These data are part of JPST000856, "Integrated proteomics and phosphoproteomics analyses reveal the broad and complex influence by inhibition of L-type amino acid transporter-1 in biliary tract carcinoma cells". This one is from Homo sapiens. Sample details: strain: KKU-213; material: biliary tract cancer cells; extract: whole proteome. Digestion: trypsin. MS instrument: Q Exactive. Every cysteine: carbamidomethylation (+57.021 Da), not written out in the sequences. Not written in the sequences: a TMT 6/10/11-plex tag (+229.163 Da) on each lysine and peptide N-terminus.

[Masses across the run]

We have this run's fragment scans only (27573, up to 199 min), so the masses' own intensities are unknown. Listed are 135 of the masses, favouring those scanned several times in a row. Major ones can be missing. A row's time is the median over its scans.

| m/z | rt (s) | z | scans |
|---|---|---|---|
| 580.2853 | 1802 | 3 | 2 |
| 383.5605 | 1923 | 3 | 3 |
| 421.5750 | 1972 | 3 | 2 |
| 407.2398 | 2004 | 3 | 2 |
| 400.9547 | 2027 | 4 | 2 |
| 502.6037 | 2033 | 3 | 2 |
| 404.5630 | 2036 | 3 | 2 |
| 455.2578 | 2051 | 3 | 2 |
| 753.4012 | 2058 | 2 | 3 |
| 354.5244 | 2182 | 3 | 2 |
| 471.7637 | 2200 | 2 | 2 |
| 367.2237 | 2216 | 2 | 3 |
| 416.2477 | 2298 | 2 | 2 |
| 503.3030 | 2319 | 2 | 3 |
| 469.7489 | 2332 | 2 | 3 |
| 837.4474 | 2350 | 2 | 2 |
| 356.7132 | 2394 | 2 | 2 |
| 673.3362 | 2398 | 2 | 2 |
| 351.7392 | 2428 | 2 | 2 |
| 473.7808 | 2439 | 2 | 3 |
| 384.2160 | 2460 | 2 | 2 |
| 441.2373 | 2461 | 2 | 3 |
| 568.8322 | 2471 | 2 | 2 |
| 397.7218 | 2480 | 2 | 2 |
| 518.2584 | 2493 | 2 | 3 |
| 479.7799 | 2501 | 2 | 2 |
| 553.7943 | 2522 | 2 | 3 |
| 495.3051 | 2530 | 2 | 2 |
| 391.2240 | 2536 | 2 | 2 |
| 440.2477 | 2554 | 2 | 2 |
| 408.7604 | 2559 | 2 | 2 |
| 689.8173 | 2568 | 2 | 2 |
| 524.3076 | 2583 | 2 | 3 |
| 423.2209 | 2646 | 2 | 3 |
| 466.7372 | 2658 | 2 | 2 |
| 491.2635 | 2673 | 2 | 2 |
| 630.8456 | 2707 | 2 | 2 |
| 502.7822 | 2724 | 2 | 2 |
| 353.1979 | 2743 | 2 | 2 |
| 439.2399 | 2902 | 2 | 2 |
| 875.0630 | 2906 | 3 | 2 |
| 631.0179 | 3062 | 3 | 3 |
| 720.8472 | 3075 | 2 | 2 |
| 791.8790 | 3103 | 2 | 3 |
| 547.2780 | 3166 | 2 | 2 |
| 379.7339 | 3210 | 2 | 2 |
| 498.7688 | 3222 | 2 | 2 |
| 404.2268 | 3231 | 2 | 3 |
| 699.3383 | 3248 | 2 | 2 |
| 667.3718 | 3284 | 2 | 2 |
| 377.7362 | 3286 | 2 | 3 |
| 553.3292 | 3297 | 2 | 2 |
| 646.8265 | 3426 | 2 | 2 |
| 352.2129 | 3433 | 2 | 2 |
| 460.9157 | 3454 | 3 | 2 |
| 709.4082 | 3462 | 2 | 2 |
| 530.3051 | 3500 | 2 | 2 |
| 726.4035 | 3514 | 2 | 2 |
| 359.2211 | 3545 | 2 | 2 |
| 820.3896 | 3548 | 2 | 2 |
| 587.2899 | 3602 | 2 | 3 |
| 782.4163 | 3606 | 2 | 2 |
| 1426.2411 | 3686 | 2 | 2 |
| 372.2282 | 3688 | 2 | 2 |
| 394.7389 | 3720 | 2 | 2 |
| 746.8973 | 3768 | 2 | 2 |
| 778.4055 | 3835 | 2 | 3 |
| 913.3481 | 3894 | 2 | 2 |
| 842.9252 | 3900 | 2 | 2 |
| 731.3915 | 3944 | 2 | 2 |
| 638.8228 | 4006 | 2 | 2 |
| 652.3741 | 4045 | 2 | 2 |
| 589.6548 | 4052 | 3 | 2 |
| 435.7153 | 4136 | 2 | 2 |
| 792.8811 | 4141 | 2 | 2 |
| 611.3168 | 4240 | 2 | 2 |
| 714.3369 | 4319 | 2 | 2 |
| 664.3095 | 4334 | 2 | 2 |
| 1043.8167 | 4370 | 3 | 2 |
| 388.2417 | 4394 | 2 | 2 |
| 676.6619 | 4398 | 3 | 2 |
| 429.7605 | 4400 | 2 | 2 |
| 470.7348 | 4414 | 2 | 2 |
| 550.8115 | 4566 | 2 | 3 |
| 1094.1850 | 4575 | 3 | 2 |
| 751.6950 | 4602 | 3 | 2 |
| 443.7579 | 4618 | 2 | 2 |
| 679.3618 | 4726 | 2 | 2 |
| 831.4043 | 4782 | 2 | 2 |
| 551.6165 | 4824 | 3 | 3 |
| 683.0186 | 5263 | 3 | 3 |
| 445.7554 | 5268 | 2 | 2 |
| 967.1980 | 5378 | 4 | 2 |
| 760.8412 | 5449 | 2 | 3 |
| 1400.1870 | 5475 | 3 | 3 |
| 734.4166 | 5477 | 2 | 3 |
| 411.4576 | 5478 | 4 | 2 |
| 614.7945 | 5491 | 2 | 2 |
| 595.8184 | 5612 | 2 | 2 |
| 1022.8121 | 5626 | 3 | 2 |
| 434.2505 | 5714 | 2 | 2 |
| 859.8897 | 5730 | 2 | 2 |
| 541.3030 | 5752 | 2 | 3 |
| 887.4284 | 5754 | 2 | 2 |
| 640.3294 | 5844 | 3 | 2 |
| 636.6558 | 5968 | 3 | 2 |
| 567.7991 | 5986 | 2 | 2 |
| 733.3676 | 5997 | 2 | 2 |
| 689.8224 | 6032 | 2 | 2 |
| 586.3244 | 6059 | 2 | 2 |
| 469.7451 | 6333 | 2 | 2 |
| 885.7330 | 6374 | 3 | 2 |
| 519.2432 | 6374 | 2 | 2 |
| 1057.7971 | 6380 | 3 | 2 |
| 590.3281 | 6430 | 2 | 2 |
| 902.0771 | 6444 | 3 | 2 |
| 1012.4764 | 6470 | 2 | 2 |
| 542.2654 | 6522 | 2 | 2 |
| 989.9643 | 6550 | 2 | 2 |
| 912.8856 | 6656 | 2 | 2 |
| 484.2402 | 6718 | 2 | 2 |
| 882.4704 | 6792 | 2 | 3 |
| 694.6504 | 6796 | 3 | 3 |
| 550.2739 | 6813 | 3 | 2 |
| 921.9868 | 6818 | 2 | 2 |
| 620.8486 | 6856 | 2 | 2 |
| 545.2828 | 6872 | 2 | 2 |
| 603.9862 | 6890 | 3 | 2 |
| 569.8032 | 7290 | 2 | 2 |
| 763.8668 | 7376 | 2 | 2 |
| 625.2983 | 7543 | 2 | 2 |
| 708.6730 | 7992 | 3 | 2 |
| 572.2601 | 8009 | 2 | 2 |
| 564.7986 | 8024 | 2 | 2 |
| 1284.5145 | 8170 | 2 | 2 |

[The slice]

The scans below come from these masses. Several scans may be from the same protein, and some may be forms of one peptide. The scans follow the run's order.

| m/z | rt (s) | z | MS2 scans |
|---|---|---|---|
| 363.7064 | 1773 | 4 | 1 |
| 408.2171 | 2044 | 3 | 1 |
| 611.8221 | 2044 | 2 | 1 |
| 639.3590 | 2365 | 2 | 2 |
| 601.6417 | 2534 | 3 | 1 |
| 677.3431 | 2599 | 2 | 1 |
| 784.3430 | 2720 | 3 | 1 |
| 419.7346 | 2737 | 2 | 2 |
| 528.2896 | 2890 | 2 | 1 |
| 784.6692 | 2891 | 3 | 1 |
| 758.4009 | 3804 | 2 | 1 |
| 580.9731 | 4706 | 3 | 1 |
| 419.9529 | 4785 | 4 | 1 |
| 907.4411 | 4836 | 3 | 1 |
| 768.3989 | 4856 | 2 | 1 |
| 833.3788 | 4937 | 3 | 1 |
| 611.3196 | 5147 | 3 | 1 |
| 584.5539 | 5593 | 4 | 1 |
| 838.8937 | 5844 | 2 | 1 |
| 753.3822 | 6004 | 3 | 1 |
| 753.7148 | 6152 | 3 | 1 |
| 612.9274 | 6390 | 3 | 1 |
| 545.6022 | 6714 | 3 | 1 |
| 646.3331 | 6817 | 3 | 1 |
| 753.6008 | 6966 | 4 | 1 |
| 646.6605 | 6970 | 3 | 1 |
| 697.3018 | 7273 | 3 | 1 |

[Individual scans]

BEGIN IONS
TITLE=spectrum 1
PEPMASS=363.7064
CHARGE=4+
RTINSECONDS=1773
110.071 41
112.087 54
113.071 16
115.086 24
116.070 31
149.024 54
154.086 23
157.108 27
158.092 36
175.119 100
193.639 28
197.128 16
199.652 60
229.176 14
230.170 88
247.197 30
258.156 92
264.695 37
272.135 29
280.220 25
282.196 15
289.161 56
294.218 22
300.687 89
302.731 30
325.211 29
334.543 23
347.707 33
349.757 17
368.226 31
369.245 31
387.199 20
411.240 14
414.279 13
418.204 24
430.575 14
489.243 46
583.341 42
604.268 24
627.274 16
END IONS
Identified fragments: no assignments
Top hit: no peptide assigned

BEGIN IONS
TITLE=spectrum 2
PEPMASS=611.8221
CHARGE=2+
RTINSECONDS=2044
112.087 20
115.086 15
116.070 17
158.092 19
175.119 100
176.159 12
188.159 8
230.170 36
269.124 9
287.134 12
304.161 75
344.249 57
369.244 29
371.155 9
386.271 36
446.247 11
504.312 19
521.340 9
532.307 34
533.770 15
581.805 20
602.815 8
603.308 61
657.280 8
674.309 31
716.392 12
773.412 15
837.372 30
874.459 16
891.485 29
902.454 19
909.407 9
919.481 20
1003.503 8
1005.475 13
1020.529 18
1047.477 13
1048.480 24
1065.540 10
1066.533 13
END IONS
Identified fragments:
175.119  y1 +R
304.161  y2 +E
674.309  y6
837.372  y7 +Y
386.271  b1 +R
919.481  b6
158.092  y1-NH3
287.134  y2-NH3
657.280  y6-NH3
532.307  b2-NH3
716.392  b4-NH3
773.412  b5-NH3
902.454  b6-NH3
521.340  a2
891.485  a6
602.815  p-H2O++
603.308  p-NH3++
371.155  int(PSGE)
112.087  Imm-R-NH3
230.170  whole tag
Top hit: RYPSGEER (confidence 0.99)

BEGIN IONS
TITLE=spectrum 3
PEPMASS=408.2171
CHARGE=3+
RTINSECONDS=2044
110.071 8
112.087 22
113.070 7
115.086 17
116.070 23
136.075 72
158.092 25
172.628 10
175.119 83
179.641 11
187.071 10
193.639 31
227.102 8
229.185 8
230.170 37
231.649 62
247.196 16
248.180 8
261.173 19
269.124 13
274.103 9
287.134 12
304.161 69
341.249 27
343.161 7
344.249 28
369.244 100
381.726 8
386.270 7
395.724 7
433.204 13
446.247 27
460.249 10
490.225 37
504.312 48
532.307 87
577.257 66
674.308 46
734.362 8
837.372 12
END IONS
The same neutral mass as scan 2, in a different charge state and at about the same time. Recurring here: that scan's b1, y1, y2, y6 and y7.
Identified fragments:
175.119  y1 +R
304.161  y2 +E
433.204  y3 +E
490.225  y4 +G
577.257  y5 +S
674.308  y6 +P
837.372  y7 +Y
386.270  b1 +R
193.639  b1++
395.724  b5++
460.249  b6++ +E
158.092  y1-NH3
287.134  y2-NH3
532.307  b2-NH3
187.071  int(GE)
274.103  int(SGE)
112.087  Imm-R-NH3
136.075  Imm-Y
230.170  whole tag
Top hit: RYPSGEER (confidence 0.99)

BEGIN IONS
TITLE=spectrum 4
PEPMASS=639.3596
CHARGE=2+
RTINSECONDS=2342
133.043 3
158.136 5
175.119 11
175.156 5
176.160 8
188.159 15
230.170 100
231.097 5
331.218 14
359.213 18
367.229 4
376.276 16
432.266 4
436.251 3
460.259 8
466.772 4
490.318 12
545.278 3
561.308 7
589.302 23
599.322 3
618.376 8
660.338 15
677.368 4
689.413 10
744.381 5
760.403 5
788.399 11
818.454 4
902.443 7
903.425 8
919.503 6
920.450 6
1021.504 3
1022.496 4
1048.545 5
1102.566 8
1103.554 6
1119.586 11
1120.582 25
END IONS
Identified fragments:
376.276  y1 +K
490.318  y2 +N
618.376  y3 +Q
689.413  y4 +A
818.454  y5 +E
919.503  y6 +T
359.213  b1 +Q[Deamidated]
460.259  b2 +T
589.302  b3 +E
660.338  b4 +A
788.399  b5 +Q
902.443  b6 +N
331.218  a1
432.266  a2
561.308  a3
760.403  a5
230.170  whole tag
Top hit: Q[Deamidated]TEAQNK (confidence 0.99)

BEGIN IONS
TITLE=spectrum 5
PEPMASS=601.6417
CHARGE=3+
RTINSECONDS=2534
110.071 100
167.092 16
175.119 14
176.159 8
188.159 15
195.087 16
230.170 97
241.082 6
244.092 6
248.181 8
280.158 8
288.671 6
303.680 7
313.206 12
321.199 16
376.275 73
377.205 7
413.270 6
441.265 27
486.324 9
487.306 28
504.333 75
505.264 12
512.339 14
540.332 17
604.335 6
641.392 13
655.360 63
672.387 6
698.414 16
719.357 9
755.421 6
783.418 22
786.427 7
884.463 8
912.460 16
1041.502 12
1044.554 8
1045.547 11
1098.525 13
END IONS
Identified fragments:
376.275  y1 +K
504.333  y2 +Q
641.392  y3 +H
321.199  y3++
698.414  y4 +G
377.205  b1 +M[Oxidation]
505.264  b2 +Q
604.335  b3 +V
719.357  b4 +D
486.324  y2-H2O
487.306  y2-NH3
441.265  b2-CH4SO
540.332  b3-CH4SO
655.360  b4-CH4SO
783.418  b5-CH4SO
912.460  b6-CH4SO
1041.502  b7-CH4SO
1098.525  b8-CH4SO
167.092  int(GH-CO)
195.087  int(GH)
244.092  int(DQ)
110.071  Imm-H
230.170  whole tag
Top hit: M[Oxidation]QVDQEEGHQK (confidence 0.99)

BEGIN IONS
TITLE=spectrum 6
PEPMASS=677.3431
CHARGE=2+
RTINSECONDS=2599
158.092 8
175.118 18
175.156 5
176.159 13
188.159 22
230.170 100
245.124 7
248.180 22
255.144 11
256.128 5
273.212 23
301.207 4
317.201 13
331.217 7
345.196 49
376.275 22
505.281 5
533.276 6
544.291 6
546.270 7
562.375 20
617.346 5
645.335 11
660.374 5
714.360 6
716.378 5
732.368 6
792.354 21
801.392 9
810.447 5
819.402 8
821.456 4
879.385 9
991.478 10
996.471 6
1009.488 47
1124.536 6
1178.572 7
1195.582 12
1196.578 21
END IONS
Identified fragments:
175.118  y1 +R
1009.488  y11
345.196  b1 +N[Deamidated]
546.270  b4 +GGS
645.335  b5 +V
732.368  b6 +S
819.402  b7 +S
158.092  y1-NH3
245.124  y2-NH3
991.478  y11-H2O
714.360  b6-H2O
801.392  b7-H2O
317.201  a1
617.346  a5
230.170  whole tag
Top hit: N[Deamidated]GGSVSSVSSSR (confidence 0.99)

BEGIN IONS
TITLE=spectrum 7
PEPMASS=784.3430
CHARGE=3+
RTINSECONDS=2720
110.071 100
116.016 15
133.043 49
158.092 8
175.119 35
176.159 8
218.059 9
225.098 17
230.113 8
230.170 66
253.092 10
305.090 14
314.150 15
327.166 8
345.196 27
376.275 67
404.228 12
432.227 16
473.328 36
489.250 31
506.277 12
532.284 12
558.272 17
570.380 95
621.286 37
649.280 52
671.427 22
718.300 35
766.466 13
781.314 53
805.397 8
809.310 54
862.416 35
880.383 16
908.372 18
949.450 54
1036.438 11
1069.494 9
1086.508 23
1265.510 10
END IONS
Identified fragments:
175.119  y1 +R
404.228  y3 +TQ
532.284  y4 +Q
805.397  y6 +CI
862.416  y7 +G
949.450  y8 +S
1086.508  y9 +H
345.196  b1 +D
432.227  b2 +S
489.250  b3 +G
649.280  b4 +C
809.310  b5 +C
908.372  b6 +V
1036.438  b7 +Q
1265.510  b9 +ND
158.092  y1-NH3
621.286  a4
781.314  a5
880.383  a6
218.059  int(GC)
225.098  int(HS)
230.113  int(QT)
253.092  int(DH)
305.090  int(SGC)
110.071  Imm-H
133.043  Imm-C(cam)
230.170  whole tag
Top hit: DSGCCVQNDHSGCIQTQR (confidence 0.99)

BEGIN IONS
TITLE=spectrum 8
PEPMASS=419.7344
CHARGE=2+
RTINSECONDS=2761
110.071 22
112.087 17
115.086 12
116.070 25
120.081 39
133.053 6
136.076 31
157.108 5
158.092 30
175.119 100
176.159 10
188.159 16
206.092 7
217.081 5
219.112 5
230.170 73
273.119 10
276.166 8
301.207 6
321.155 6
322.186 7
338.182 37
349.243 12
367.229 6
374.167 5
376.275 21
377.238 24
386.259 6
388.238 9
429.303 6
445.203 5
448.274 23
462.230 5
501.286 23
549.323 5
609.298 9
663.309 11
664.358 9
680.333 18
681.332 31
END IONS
Identified fragments: no assignments
Top hit: no peptide assigned

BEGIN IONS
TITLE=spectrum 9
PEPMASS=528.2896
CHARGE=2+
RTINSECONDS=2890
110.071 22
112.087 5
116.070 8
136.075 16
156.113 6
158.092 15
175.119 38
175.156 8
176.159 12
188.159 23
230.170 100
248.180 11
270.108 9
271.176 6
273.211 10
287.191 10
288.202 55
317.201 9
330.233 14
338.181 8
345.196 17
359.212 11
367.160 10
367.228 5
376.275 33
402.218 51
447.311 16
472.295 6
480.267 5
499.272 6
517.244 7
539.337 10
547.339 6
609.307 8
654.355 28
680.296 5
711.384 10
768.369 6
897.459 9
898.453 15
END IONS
Identified fragments:
175.119  y1 +R
288.202  y2 +L
654.355  y6
287.191  b1 +G
402.218  b2 +D
499.272  b3 +P
768.369  b6 +PGD
158.092  y1-NH3
271.176  y2-NH3
270.108  int(PGD)
367.160  int(DPPG)
112.087  Imm-R-NH3
230.170  whole tag
Top hit: GDPPGDLR (confidence 0.98)

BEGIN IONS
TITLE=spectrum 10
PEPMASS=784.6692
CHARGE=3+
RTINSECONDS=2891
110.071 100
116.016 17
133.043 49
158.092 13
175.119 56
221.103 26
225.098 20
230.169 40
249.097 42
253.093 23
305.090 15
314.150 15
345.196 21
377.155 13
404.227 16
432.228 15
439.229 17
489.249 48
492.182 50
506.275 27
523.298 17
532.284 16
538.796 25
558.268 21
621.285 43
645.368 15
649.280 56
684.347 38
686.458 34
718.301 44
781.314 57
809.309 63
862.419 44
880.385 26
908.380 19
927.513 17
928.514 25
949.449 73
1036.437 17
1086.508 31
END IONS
Relative to scan 7, the neutral mass is about 0.98 Da heavier. The peaks in common include scan 7's b6, b7, y1, y3, y4, y7, y8 and y9.
Identified fragments:
175.119  y1 +R
404.227  y3 +TQ
532.284  y4 +Q
645.368  y5 +I
862.419  y7 +GC
949.449  y8 +S
1086.508  y9 +H
345.196  b1 +D
432.228  b2 +S
489.249  b3 +G
649.280  b4 +C
809.309  b5 +C
908.380  b6 +V
1036.437  b7 +Q
158.092  y1-NH3
621.285  a4
781.314  a5
880.385  a6
225.098  int(HS)
253.093  int(DH)
305.090  int(SGC)
110.071  Imm-H
133.043  Imm-C(cam)
230.169  whole tag
Top hit: DSGCCVQN[Deamidated]DHSGCIQTQR (confidence 0.90)

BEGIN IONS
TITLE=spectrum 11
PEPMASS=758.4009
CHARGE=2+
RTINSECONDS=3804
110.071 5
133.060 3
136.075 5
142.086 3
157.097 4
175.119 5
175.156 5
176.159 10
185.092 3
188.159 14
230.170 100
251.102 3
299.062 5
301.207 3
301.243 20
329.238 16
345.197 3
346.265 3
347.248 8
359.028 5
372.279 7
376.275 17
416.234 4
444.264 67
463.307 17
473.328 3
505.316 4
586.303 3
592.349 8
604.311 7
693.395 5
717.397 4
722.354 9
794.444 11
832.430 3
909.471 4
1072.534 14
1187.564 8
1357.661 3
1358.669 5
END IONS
Identified fragments:
376.275  y1 +K
463.307  y2 +S
592.349  y3 +E
693.395  y4 +T
794.444  y5 +T
909.471  y6 +D
1072.534  y7 +Y
1187.564  y8 +N[Deamidated]
329.238  b1 +V
444.264  b2 +N[Deamidated]
722.354  b4 +YD
301.243  a1
136.075  Imm-Y
230.170  whole tag
Top hit: VN[Deamidated]YDTTESK (confidence 0.99)

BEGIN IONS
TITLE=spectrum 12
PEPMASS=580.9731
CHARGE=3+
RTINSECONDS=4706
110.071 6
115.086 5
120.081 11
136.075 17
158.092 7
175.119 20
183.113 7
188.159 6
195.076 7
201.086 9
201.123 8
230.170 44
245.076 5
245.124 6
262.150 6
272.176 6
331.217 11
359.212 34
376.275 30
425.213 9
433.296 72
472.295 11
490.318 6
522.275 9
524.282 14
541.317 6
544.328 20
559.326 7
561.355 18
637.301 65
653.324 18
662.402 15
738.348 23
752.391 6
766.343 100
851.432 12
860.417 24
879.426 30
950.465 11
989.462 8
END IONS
Identified fragments:
376.275  y1 +K
433.296  y2 +G
561.355  y3 +Q
662.402  y4 +T
359.212  b1 +E
522.275  b2 +Y
637.301  b3 +D
766.343  b4 +E
879.426  b5 +L
950.465  b6 +A
544.328  y3-NH3
331.217  a1
738.348  a4
851.432  a5
201.086  int(AE)
245.076  int(DE)
136.075  Imm-Y
230.170  whole tag
Top hit: EYDELAETQGK (confidence 0.99)

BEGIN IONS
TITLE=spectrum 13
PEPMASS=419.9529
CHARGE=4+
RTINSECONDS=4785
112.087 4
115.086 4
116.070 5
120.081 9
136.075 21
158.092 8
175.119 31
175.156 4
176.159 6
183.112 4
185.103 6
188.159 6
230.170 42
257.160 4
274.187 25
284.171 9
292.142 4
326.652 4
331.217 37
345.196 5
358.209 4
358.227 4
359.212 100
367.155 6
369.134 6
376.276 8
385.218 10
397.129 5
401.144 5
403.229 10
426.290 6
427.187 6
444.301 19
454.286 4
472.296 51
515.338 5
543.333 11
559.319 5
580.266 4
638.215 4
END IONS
Identified fragments: no assignments
Top hit: not identified

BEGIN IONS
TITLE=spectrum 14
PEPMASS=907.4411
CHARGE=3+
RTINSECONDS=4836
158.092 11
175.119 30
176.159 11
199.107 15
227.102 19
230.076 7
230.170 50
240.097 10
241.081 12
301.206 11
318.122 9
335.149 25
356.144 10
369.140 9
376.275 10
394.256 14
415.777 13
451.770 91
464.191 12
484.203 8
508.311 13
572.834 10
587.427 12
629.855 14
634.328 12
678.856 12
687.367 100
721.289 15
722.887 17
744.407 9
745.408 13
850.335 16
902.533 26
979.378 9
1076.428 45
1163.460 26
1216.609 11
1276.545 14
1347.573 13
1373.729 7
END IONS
Identified fragments:
175.119  y1 +R
335.149  y2 +C
464.191  y3 +E
721.289  y5 +QE
850.335  y6 +E
979.378  y7 +E
1076.428  y8 +P
1163.460  y9 +S
1276.545  y10 +L
1347.573  y11 +A
587.427  b1 +K
394.256  b3++ +AE
902.533  b4 +D
451.770  b4++
508.311  b5++ +I
572.834  b6++ +E
629.855  b7++ +N
1373.729  b8 +D
687.367  b8++
722.887  b9++ +A
158.092  y1-NH3
318.122  y2-NH3
678.856  b8-NH3++
199.107  int(PE-CO)
227.102  int(PE)
230.076  int(ND)
356.144  int(PEE)
484.203  int(PEEQ)
230.170  whole tag
Top hit: KAEDIENDALSPEEQEECR (confidence 0.99)

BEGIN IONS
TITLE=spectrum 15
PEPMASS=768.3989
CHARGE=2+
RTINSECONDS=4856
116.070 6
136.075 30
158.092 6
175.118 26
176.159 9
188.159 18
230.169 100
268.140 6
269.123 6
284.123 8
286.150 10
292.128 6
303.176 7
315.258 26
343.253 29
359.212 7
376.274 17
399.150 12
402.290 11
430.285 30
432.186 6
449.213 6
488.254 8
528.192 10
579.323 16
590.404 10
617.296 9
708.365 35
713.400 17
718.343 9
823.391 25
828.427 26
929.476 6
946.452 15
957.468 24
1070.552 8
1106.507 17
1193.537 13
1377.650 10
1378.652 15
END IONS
Identified fragments:
175.118  y1 +R
303.176  y2 +Q
579.323  y4 +LY
708.365  y5 +E
823.391  y6 +D
1106.507  y9 +PAD
1193.537  y10 +S
343.253  b1 +L
430.285  b2 +S
713.400  b5 +PAD
828.427  b6 +D
957.468  b7 +E
1070.552  b8 +L
158.092  y1-NH3
286.150  y2-NH3
449.213  y3-NH3
315.258  a1
402.290  a2
929.476  a7
284.123  int(PAD)
292.128  int(YQ)
399.150  int(PADD)
528.192  int(PADDE)
136.075  Imm-Y
230.169  whole tag
Top hit: LSPADDELYQR (confidence 0.99)
Likely co-fragmented peptide: EEETLDTIK, 2+, precursor 768.43. Ions: y1 376.274, b2 488.254, y3 590.404, b3 617.296, b4 718.343, b6 946.452

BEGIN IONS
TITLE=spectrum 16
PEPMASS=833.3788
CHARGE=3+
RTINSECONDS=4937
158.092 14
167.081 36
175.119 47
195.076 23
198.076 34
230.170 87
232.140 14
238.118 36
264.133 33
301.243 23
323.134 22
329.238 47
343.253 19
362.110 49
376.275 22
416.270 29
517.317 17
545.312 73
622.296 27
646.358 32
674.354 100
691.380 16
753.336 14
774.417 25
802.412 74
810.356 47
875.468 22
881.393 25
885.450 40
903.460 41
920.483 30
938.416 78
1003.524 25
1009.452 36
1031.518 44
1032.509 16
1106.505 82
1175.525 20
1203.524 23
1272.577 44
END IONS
Identified fragments:
175.119  y1 +R
232.140  y2 +G
622.296  y6
753.336  y7 +M
810.356  y8 +G
881.393  y9 +A
938.416  y10 +G
1009.452  y11 +A
1106.505  y12 +P
329.238  b1 +V
416.270  b2 +S
545.312  b3 +E
674.354  b4 +E
802.412  b5 +Q
903.460  b6 +T
1031.518  b7 +Q
158.092  y1-NH3
1175.525  y13-H3PO4
1272.577  y14-H3PO4
885.450  b6-H2O
301.243  a1
517.317  a3
646.358  a4
774.417  a5
875.468  a6
1003.524  a7
362.110  int(PPS[Phospho])
230.170  whole tag
Top hit: VSEEQTQPPS[Phospho]PAGAGMSTAMGR (confidence 0.99)

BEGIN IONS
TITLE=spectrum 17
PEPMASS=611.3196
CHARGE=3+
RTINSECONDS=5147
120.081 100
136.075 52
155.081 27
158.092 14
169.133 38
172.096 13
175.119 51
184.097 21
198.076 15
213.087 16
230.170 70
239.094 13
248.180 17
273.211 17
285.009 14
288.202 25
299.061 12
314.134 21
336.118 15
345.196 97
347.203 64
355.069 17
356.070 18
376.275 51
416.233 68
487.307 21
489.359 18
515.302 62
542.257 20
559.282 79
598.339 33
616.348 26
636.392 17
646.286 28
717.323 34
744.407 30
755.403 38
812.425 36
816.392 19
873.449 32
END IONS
Identified fragments:
175.119  y1 +R
347.203  y3 +TA
559.282  y5 +PD
755.403  y7 +PV
812.425  y8 +G
345.196  b1 +N[Deamidated]
416.233  b2 +A
515.302  b3 +V
616.348  b4 +T
744.407  b5 +Q
873.449  b6 +E
158.092  y1-NH3
542.257  y5-NH3
598.339  b4-H2O
487.307  a3
155.081  int(GP)
213.087  int(PD)
314.134  int(PDT)
120.081  Imm-F
230.170  whole tag
Top hit: N[Deamidated]AVTQEFGPVPDTAR (confidence 0.99)

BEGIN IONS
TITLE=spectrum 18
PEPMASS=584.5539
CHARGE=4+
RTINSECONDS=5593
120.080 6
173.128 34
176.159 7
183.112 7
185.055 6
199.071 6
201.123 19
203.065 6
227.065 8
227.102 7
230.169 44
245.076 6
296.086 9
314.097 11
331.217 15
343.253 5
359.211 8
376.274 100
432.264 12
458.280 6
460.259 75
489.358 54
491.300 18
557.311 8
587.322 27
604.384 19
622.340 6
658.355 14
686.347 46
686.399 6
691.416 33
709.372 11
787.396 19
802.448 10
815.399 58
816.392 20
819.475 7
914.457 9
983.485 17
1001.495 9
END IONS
Identified fragments:
376.274  y1 +K
489.358  y2 +L
604.384  y3 +D
691.416  y4 +S
819.475  y5 +Q
331.217  b1 +T
460.259  b2 +E
557.311  b3 +P
686.347  b4 +E
815.399  b5 +E
914.457  b6 +V
1001.495  b7 +S
802.448  y5-NH3
983.485  b7-H2O
432.264  a2
658.355  a4
787.396  a5
173.128  int(SI-CO)
183.112  int(SI-H2O)
185.055  int(DS-H2O)
201.123  int(SI)
203.065  int(DS)
227.065  int(ED-H2O)
227.102  int(EP)
245.076  int(ED)
230.169  whole tag
Top hit: TEPEEVSIEDSAQSDLK (confidence 0.99)

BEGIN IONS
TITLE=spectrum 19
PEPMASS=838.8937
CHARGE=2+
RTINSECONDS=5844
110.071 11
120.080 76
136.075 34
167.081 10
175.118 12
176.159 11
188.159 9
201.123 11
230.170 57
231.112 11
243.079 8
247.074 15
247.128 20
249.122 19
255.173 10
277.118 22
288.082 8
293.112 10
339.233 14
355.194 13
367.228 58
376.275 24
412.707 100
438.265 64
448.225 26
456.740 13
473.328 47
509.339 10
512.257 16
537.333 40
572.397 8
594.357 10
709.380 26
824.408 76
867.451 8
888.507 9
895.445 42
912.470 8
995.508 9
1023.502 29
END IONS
Identified fragments:
247.128  y2 +DI
367.228  b1 +H
438.265  b2 +A
537.333  b3 +V
594.357  b4 +G
709.380  b5 +D
824.408  b6 +D
412.707  b6++
895.445  b7 +A
448.225  b7++
1023.502  b8 +Q
512.257  b8++
339.233  a1
509.339  a3
867.451  a7
995.508  a8
247.074  int(MD)
249.122  int(FE-CO)
277.118  int(FE)
288.082  int(GDD)
110.071  Imm-H
120.080  Imm-F
230.170  whole tag
Top hit: HAVGDDAQFEMDI (confidence 0.99)

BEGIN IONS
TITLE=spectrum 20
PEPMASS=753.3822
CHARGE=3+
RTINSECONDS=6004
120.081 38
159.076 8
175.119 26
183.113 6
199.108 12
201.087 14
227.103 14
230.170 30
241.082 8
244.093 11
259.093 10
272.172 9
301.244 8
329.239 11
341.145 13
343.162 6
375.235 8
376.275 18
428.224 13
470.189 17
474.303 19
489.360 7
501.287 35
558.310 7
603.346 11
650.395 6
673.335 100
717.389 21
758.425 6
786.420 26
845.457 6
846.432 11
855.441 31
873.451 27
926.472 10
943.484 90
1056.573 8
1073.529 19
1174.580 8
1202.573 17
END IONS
Identified fragments:
175.119  y1 +R
375.235  y3 +SL
474.303  y4 +V
603.346  y5 +E
717.389  y6 +N
846.432  y7 +E
943.484  y8 +P
1056.573  y9 +I
329.239  b1 +V
501.287  b3 +GD
558.310  b4 +G
673.335  b5 +D
786.420  b6 +L
873.451  b7 +S
1073.529  b9 +AE
1202.573  b10 +E
855.441  b7-H2O
926.472  b8-H2O
301.244  a1
758.425  a6
845.457  a7
1174.580  a10
159.076  int(SA)
199.108  int(PE-CO)
201.087  int(AE)
227.103  int(PE)
241.082  int(EE-H2O)
244.093  int(EN)
259.093  int(EE)
341.145  int(PEN)
343.162  int(NEV)
470.189  int(PENE)
230.170  whole tag
Top hit: VGDGDLSAEEIPENEVSLR (confidence 0.99)

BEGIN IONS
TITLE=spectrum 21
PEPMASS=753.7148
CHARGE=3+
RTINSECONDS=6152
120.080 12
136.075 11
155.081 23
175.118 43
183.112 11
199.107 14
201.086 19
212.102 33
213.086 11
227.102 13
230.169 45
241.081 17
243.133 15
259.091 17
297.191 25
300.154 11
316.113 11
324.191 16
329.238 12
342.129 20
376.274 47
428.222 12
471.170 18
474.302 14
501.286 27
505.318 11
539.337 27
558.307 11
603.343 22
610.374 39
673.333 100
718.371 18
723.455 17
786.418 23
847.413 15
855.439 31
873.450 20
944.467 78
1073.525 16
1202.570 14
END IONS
Against scan 20, the neutral mass is about 1.00 Da heavier. The peaks in common include scan 20's b5, b6, b7, b9, b10, y1, y4 and y5. Moved by the same mass: scan 20's y6 to 718.371, y7 to 847.413, y8 to 944.467.
Identified fragments:
175.118  y1 +R
474.302  y4 +VSL
603.343  y5 +E
718.371  y6 +N[Deamidated]
847.413  y7 +E
944.467  y8 +P
329.238  b1 +V
501.286  b3 +GD
558.307  b4 +G
673.333  b5 +D
786.418  b6 +L
873.450  b7 +S
1073.525  b9 +AE
1202.570  b10 +E
855.439  b7-H2O
199.107  int(PE-CO)
201.086  int(AE)
227.102  int(PE)
241.081  int(EE-H2O)
243.133  int(EI)
259.091  int(EE)
342.129  int(PEN[Deamidated])
471.170  int(PEN[Deamidated]E)
230.169  whole tag
Top hit: VGDGDLSAEEIPEN[Deamidated]EVSLR (confidence 0.99)

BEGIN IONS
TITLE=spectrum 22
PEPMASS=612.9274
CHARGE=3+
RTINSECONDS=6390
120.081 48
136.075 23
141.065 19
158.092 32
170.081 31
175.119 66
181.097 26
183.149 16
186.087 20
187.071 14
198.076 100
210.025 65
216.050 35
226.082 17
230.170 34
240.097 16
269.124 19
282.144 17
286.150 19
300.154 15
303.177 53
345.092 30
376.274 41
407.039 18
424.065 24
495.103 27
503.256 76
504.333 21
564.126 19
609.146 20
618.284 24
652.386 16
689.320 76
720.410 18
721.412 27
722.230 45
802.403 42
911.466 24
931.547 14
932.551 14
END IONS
Identified fragments: no assignments
Top hit: unknown

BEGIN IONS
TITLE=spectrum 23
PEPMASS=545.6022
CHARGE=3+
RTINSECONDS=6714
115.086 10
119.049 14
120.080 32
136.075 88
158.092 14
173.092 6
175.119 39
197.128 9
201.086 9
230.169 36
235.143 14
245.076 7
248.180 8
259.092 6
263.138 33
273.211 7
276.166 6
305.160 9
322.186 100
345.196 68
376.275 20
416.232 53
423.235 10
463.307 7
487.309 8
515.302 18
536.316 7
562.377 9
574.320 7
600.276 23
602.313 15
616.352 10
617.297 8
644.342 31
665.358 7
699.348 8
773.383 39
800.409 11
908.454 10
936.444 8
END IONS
Identified fragments:
175.119  y1 +R
322.186  y2 +F
600.276  y4 +YD
699.348  y5 +V
345.196  b1 +N[Deamidated]
416.232  b2 +A
515.302  b3 +V
644.342  b4 +E
773.383  b5 +E
936.444  b6 +Y
158.092  y1-NH3
305.160  y2-NH3
487.309  a3
616.352  a4
908.454  a6
235.143  int(YV-CO)
259.092  int(EE)
263.138  int(YV)
120.080  Imm-F
136.075  Imm-Y
230.169  whole tag
Top hit: N[Deamidated]AVEEYVYDFR (confidence 0.99)

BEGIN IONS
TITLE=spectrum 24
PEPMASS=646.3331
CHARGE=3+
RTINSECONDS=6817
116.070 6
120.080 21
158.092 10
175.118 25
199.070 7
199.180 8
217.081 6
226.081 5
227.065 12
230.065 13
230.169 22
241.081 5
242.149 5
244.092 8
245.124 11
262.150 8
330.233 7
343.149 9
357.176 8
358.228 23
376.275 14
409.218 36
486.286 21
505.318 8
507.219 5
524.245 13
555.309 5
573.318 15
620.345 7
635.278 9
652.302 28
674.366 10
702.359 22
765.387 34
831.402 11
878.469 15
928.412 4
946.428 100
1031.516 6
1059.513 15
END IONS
Identified fragments:
175.118  y1 +R
262.150  y2 +S
409.218  y3 +F
524.245  y4 +D
652.302  y5 +Q
765.387  y6 +L
878.469  y7 +L
358.228  b1 +Q
486.286  b2 +Q
573.318  b3 +S
702.359  b4 +E
831.402  b5 +E
946.428  b6 +D
1059.513  b7 +L
158.092  y1-NH3
245.124  y2-NH3
507.219  y4-NH3
635.278  y5-NH3
555.309  b3-H2O
928.412  b6-H2O
330.233  a1
674.366  a4
1031.516  a7
199.070  int(SE-H2O)
217.081  int(SE)
242.149  int(LQ)
244.092  int(QD)
357.176  int(LQD)
120.080  Imm-F
230.169  whole tag
Top hit: QQSEEDLLLQDFSR (confidence 0.99)

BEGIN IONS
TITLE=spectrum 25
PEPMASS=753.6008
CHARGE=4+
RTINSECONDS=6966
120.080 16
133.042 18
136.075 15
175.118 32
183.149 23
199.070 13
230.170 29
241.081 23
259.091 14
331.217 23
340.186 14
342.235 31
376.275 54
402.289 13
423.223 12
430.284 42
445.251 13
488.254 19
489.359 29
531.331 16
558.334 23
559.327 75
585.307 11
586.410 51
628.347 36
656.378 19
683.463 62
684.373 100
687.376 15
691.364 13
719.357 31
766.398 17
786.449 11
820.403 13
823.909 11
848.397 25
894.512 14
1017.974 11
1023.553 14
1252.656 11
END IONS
Identified fragments:
175.118  y1 +R
445.251  y4 +AAQ
558.334  y5 +L
687.376  y6 +E
786.449  y7 +V
766.398  y13++
823.909  y14++ +D
1017.974  y18++
331.217  b1 +T
430.284  b2 +V
559.327  b3 +E
719.357  b4 +C
848.397  b5 +E
402.289  a2
531.331  a3
691.364  a4
820.403  a5
133.042  Imm-C(cam)
230.170  whole tag
Top hit: TVECEEGSEDDESLREMVELAAQR (confidence 0.99)

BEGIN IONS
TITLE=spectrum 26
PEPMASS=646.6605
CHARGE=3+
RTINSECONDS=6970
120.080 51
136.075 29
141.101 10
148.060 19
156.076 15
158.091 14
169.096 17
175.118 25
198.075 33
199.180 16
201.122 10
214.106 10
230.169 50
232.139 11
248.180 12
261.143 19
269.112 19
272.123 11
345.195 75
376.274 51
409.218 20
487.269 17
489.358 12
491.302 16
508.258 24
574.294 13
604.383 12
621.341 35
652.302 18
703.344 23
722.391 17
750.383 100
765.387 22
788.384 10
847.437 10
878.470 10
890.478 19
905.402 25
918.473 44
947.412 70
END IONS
Against scan 24, the neutral mass is about 0.98 Da heavier. Shared peaks include that scan's y1, y3, y5, y6 and y7. Shifted by that mass: scan 24's b2 to 487.269, b4 to 703.344, b6 to 947.412.
Identified fragments:
175.118  y1 +R
409.218  y3 +FS
652.302  y5 +QD
765.387  y6 +L
878.470  y7 +L
487.269  b2 +QQ[Deamidated]
703.344  b4 +SE
947.412  b6 +ED
158.091  y1-NH3
120.080  Imm-F
230.169  whole tag
Top hit: QQ[Deamidated]SEEDLLLQDFSR (confidence 0.70); or Q[Deamidated]QSEEDLLLQDFSR (confidence 0.30)

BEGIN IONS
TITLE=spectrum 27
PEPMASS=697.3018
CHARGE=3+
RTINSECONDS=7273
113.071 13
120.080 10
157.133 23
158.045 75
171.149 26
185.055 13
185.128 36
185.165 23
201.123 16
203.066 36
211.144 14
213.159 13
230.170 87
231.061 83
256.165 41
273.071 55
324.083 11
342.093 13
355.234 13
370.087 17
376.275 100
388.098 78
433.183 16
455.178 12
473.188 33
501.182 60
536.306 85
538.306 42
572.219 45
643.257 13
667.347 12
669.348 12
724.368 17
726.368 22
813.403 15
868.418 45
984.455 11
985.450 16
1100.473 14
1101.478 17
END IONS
Identified fragments: no assignments
Top hit: no reliable match

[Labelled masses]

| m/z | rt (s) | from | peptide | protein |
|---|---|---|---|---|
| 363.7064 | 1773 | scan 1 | unassigned | - |
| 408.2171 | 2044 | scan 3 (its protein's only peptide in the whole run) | RYPSGEER | NDUFS8 (rests on one peptide) |
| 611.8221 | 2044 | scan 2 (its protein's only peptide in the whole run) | RYPSGEER | NDUFS8 (rests on one peptide) |
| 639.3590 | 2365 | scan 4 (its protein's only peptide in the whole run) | Q[Deamidated]TEAQNK | TMC4 (rests on one peptide) |
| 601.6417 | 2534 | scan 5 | M[Oxidation]QVDQEEGHQK | HSPA4L |
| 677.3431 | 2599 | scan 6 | N[Deamidated]GGSVSSVSSSR | RHBDF2 |
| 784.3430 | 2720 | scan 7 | DSGCCVQNDHSGCIQTQR | RHBDF2 |
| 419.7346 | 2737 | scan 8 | unassigned | - |
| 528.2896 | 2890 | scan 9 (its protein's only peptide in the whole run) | GDPPGDLR | ACOT8 (rests on one peptide) |
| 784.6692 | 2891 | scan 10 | DSGCCVQN[Deamidated]DHSGCIQTQR | RHBDF2 |
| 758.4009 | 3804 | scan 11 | VN[Deamidated]YDTTESK | SNRNP70 |
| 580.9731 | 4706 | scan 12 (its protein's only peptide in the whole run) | EYDELAETQGK | KDM1A (rests on one peptide) |
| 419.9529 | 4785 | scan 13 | unassigned | - |
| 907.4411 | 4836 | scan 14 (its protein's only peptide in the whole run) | KAEDIENDALSPEEQEECR | RGPD5 (or a close relative) (rests on one peptide) |
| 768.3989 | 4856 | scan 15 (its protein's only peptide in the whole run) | LSPADDELYQR | NDUFAF3 (rests on one peptide) |
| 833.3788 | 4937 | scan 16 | VSEEQTQPPS[Phospho]PAGAGMSTAMGR | IFI16 |
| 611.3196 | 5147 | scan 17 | N[Deamidated]AVTQEFGPVPDTAR | ACO2 |
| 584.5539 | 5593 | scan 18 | TEPEEVSIEDSAQSDLK | IFI16 |
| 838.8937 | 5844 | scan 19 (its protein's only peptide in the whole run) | HAVGDDAQFEMDI | EIF4EBP2 (rests on one peptide) |
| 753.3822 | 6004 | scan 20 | VGDGDLSAEEIPENEVSLR | RRP1B |
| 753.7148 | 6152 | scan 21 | VGDGDLSAEEIPEN[Deamidated]EVSLR | RRP1B |
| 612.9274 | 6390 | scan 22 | unassigned | - |
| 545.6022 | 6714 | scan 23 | N[Deamidated]AVEEYVYDFR | HSPA4L |
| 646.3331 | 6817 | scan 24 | QQSEEDLLLQDFSR | SSR3 |
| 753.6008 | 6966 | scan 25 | TVECEEGSEDDESLREMVELAAQR | CPSF3 |
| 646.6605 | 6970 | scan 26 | QQ[Deamidated]SEEDLLLQDFSR (site uncertain) | SSR3 |
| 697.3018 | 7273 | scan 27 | unassigned | - |

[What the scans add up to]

- Scans 5 and 23: 2 peptides of Heat shock 70 kDa protein 4L (HSPA4L, O95757). These scans cover residues 529-539 and 622-632 of its 839 residues.
- Scans 6, 7 and 10: 2 peptides of Inactive rhomboid protein 2 (RHBDF2, Q6PJF5). These scans cover residues 7-18 and 496-513 of its 856 residues.
- Scans 16 and 18: 2 peptides of Gamma-interferon-inducible protein 16 (IFI16, Q16666). These scans cover residues 144-165 and 562-578 of its 785 residues.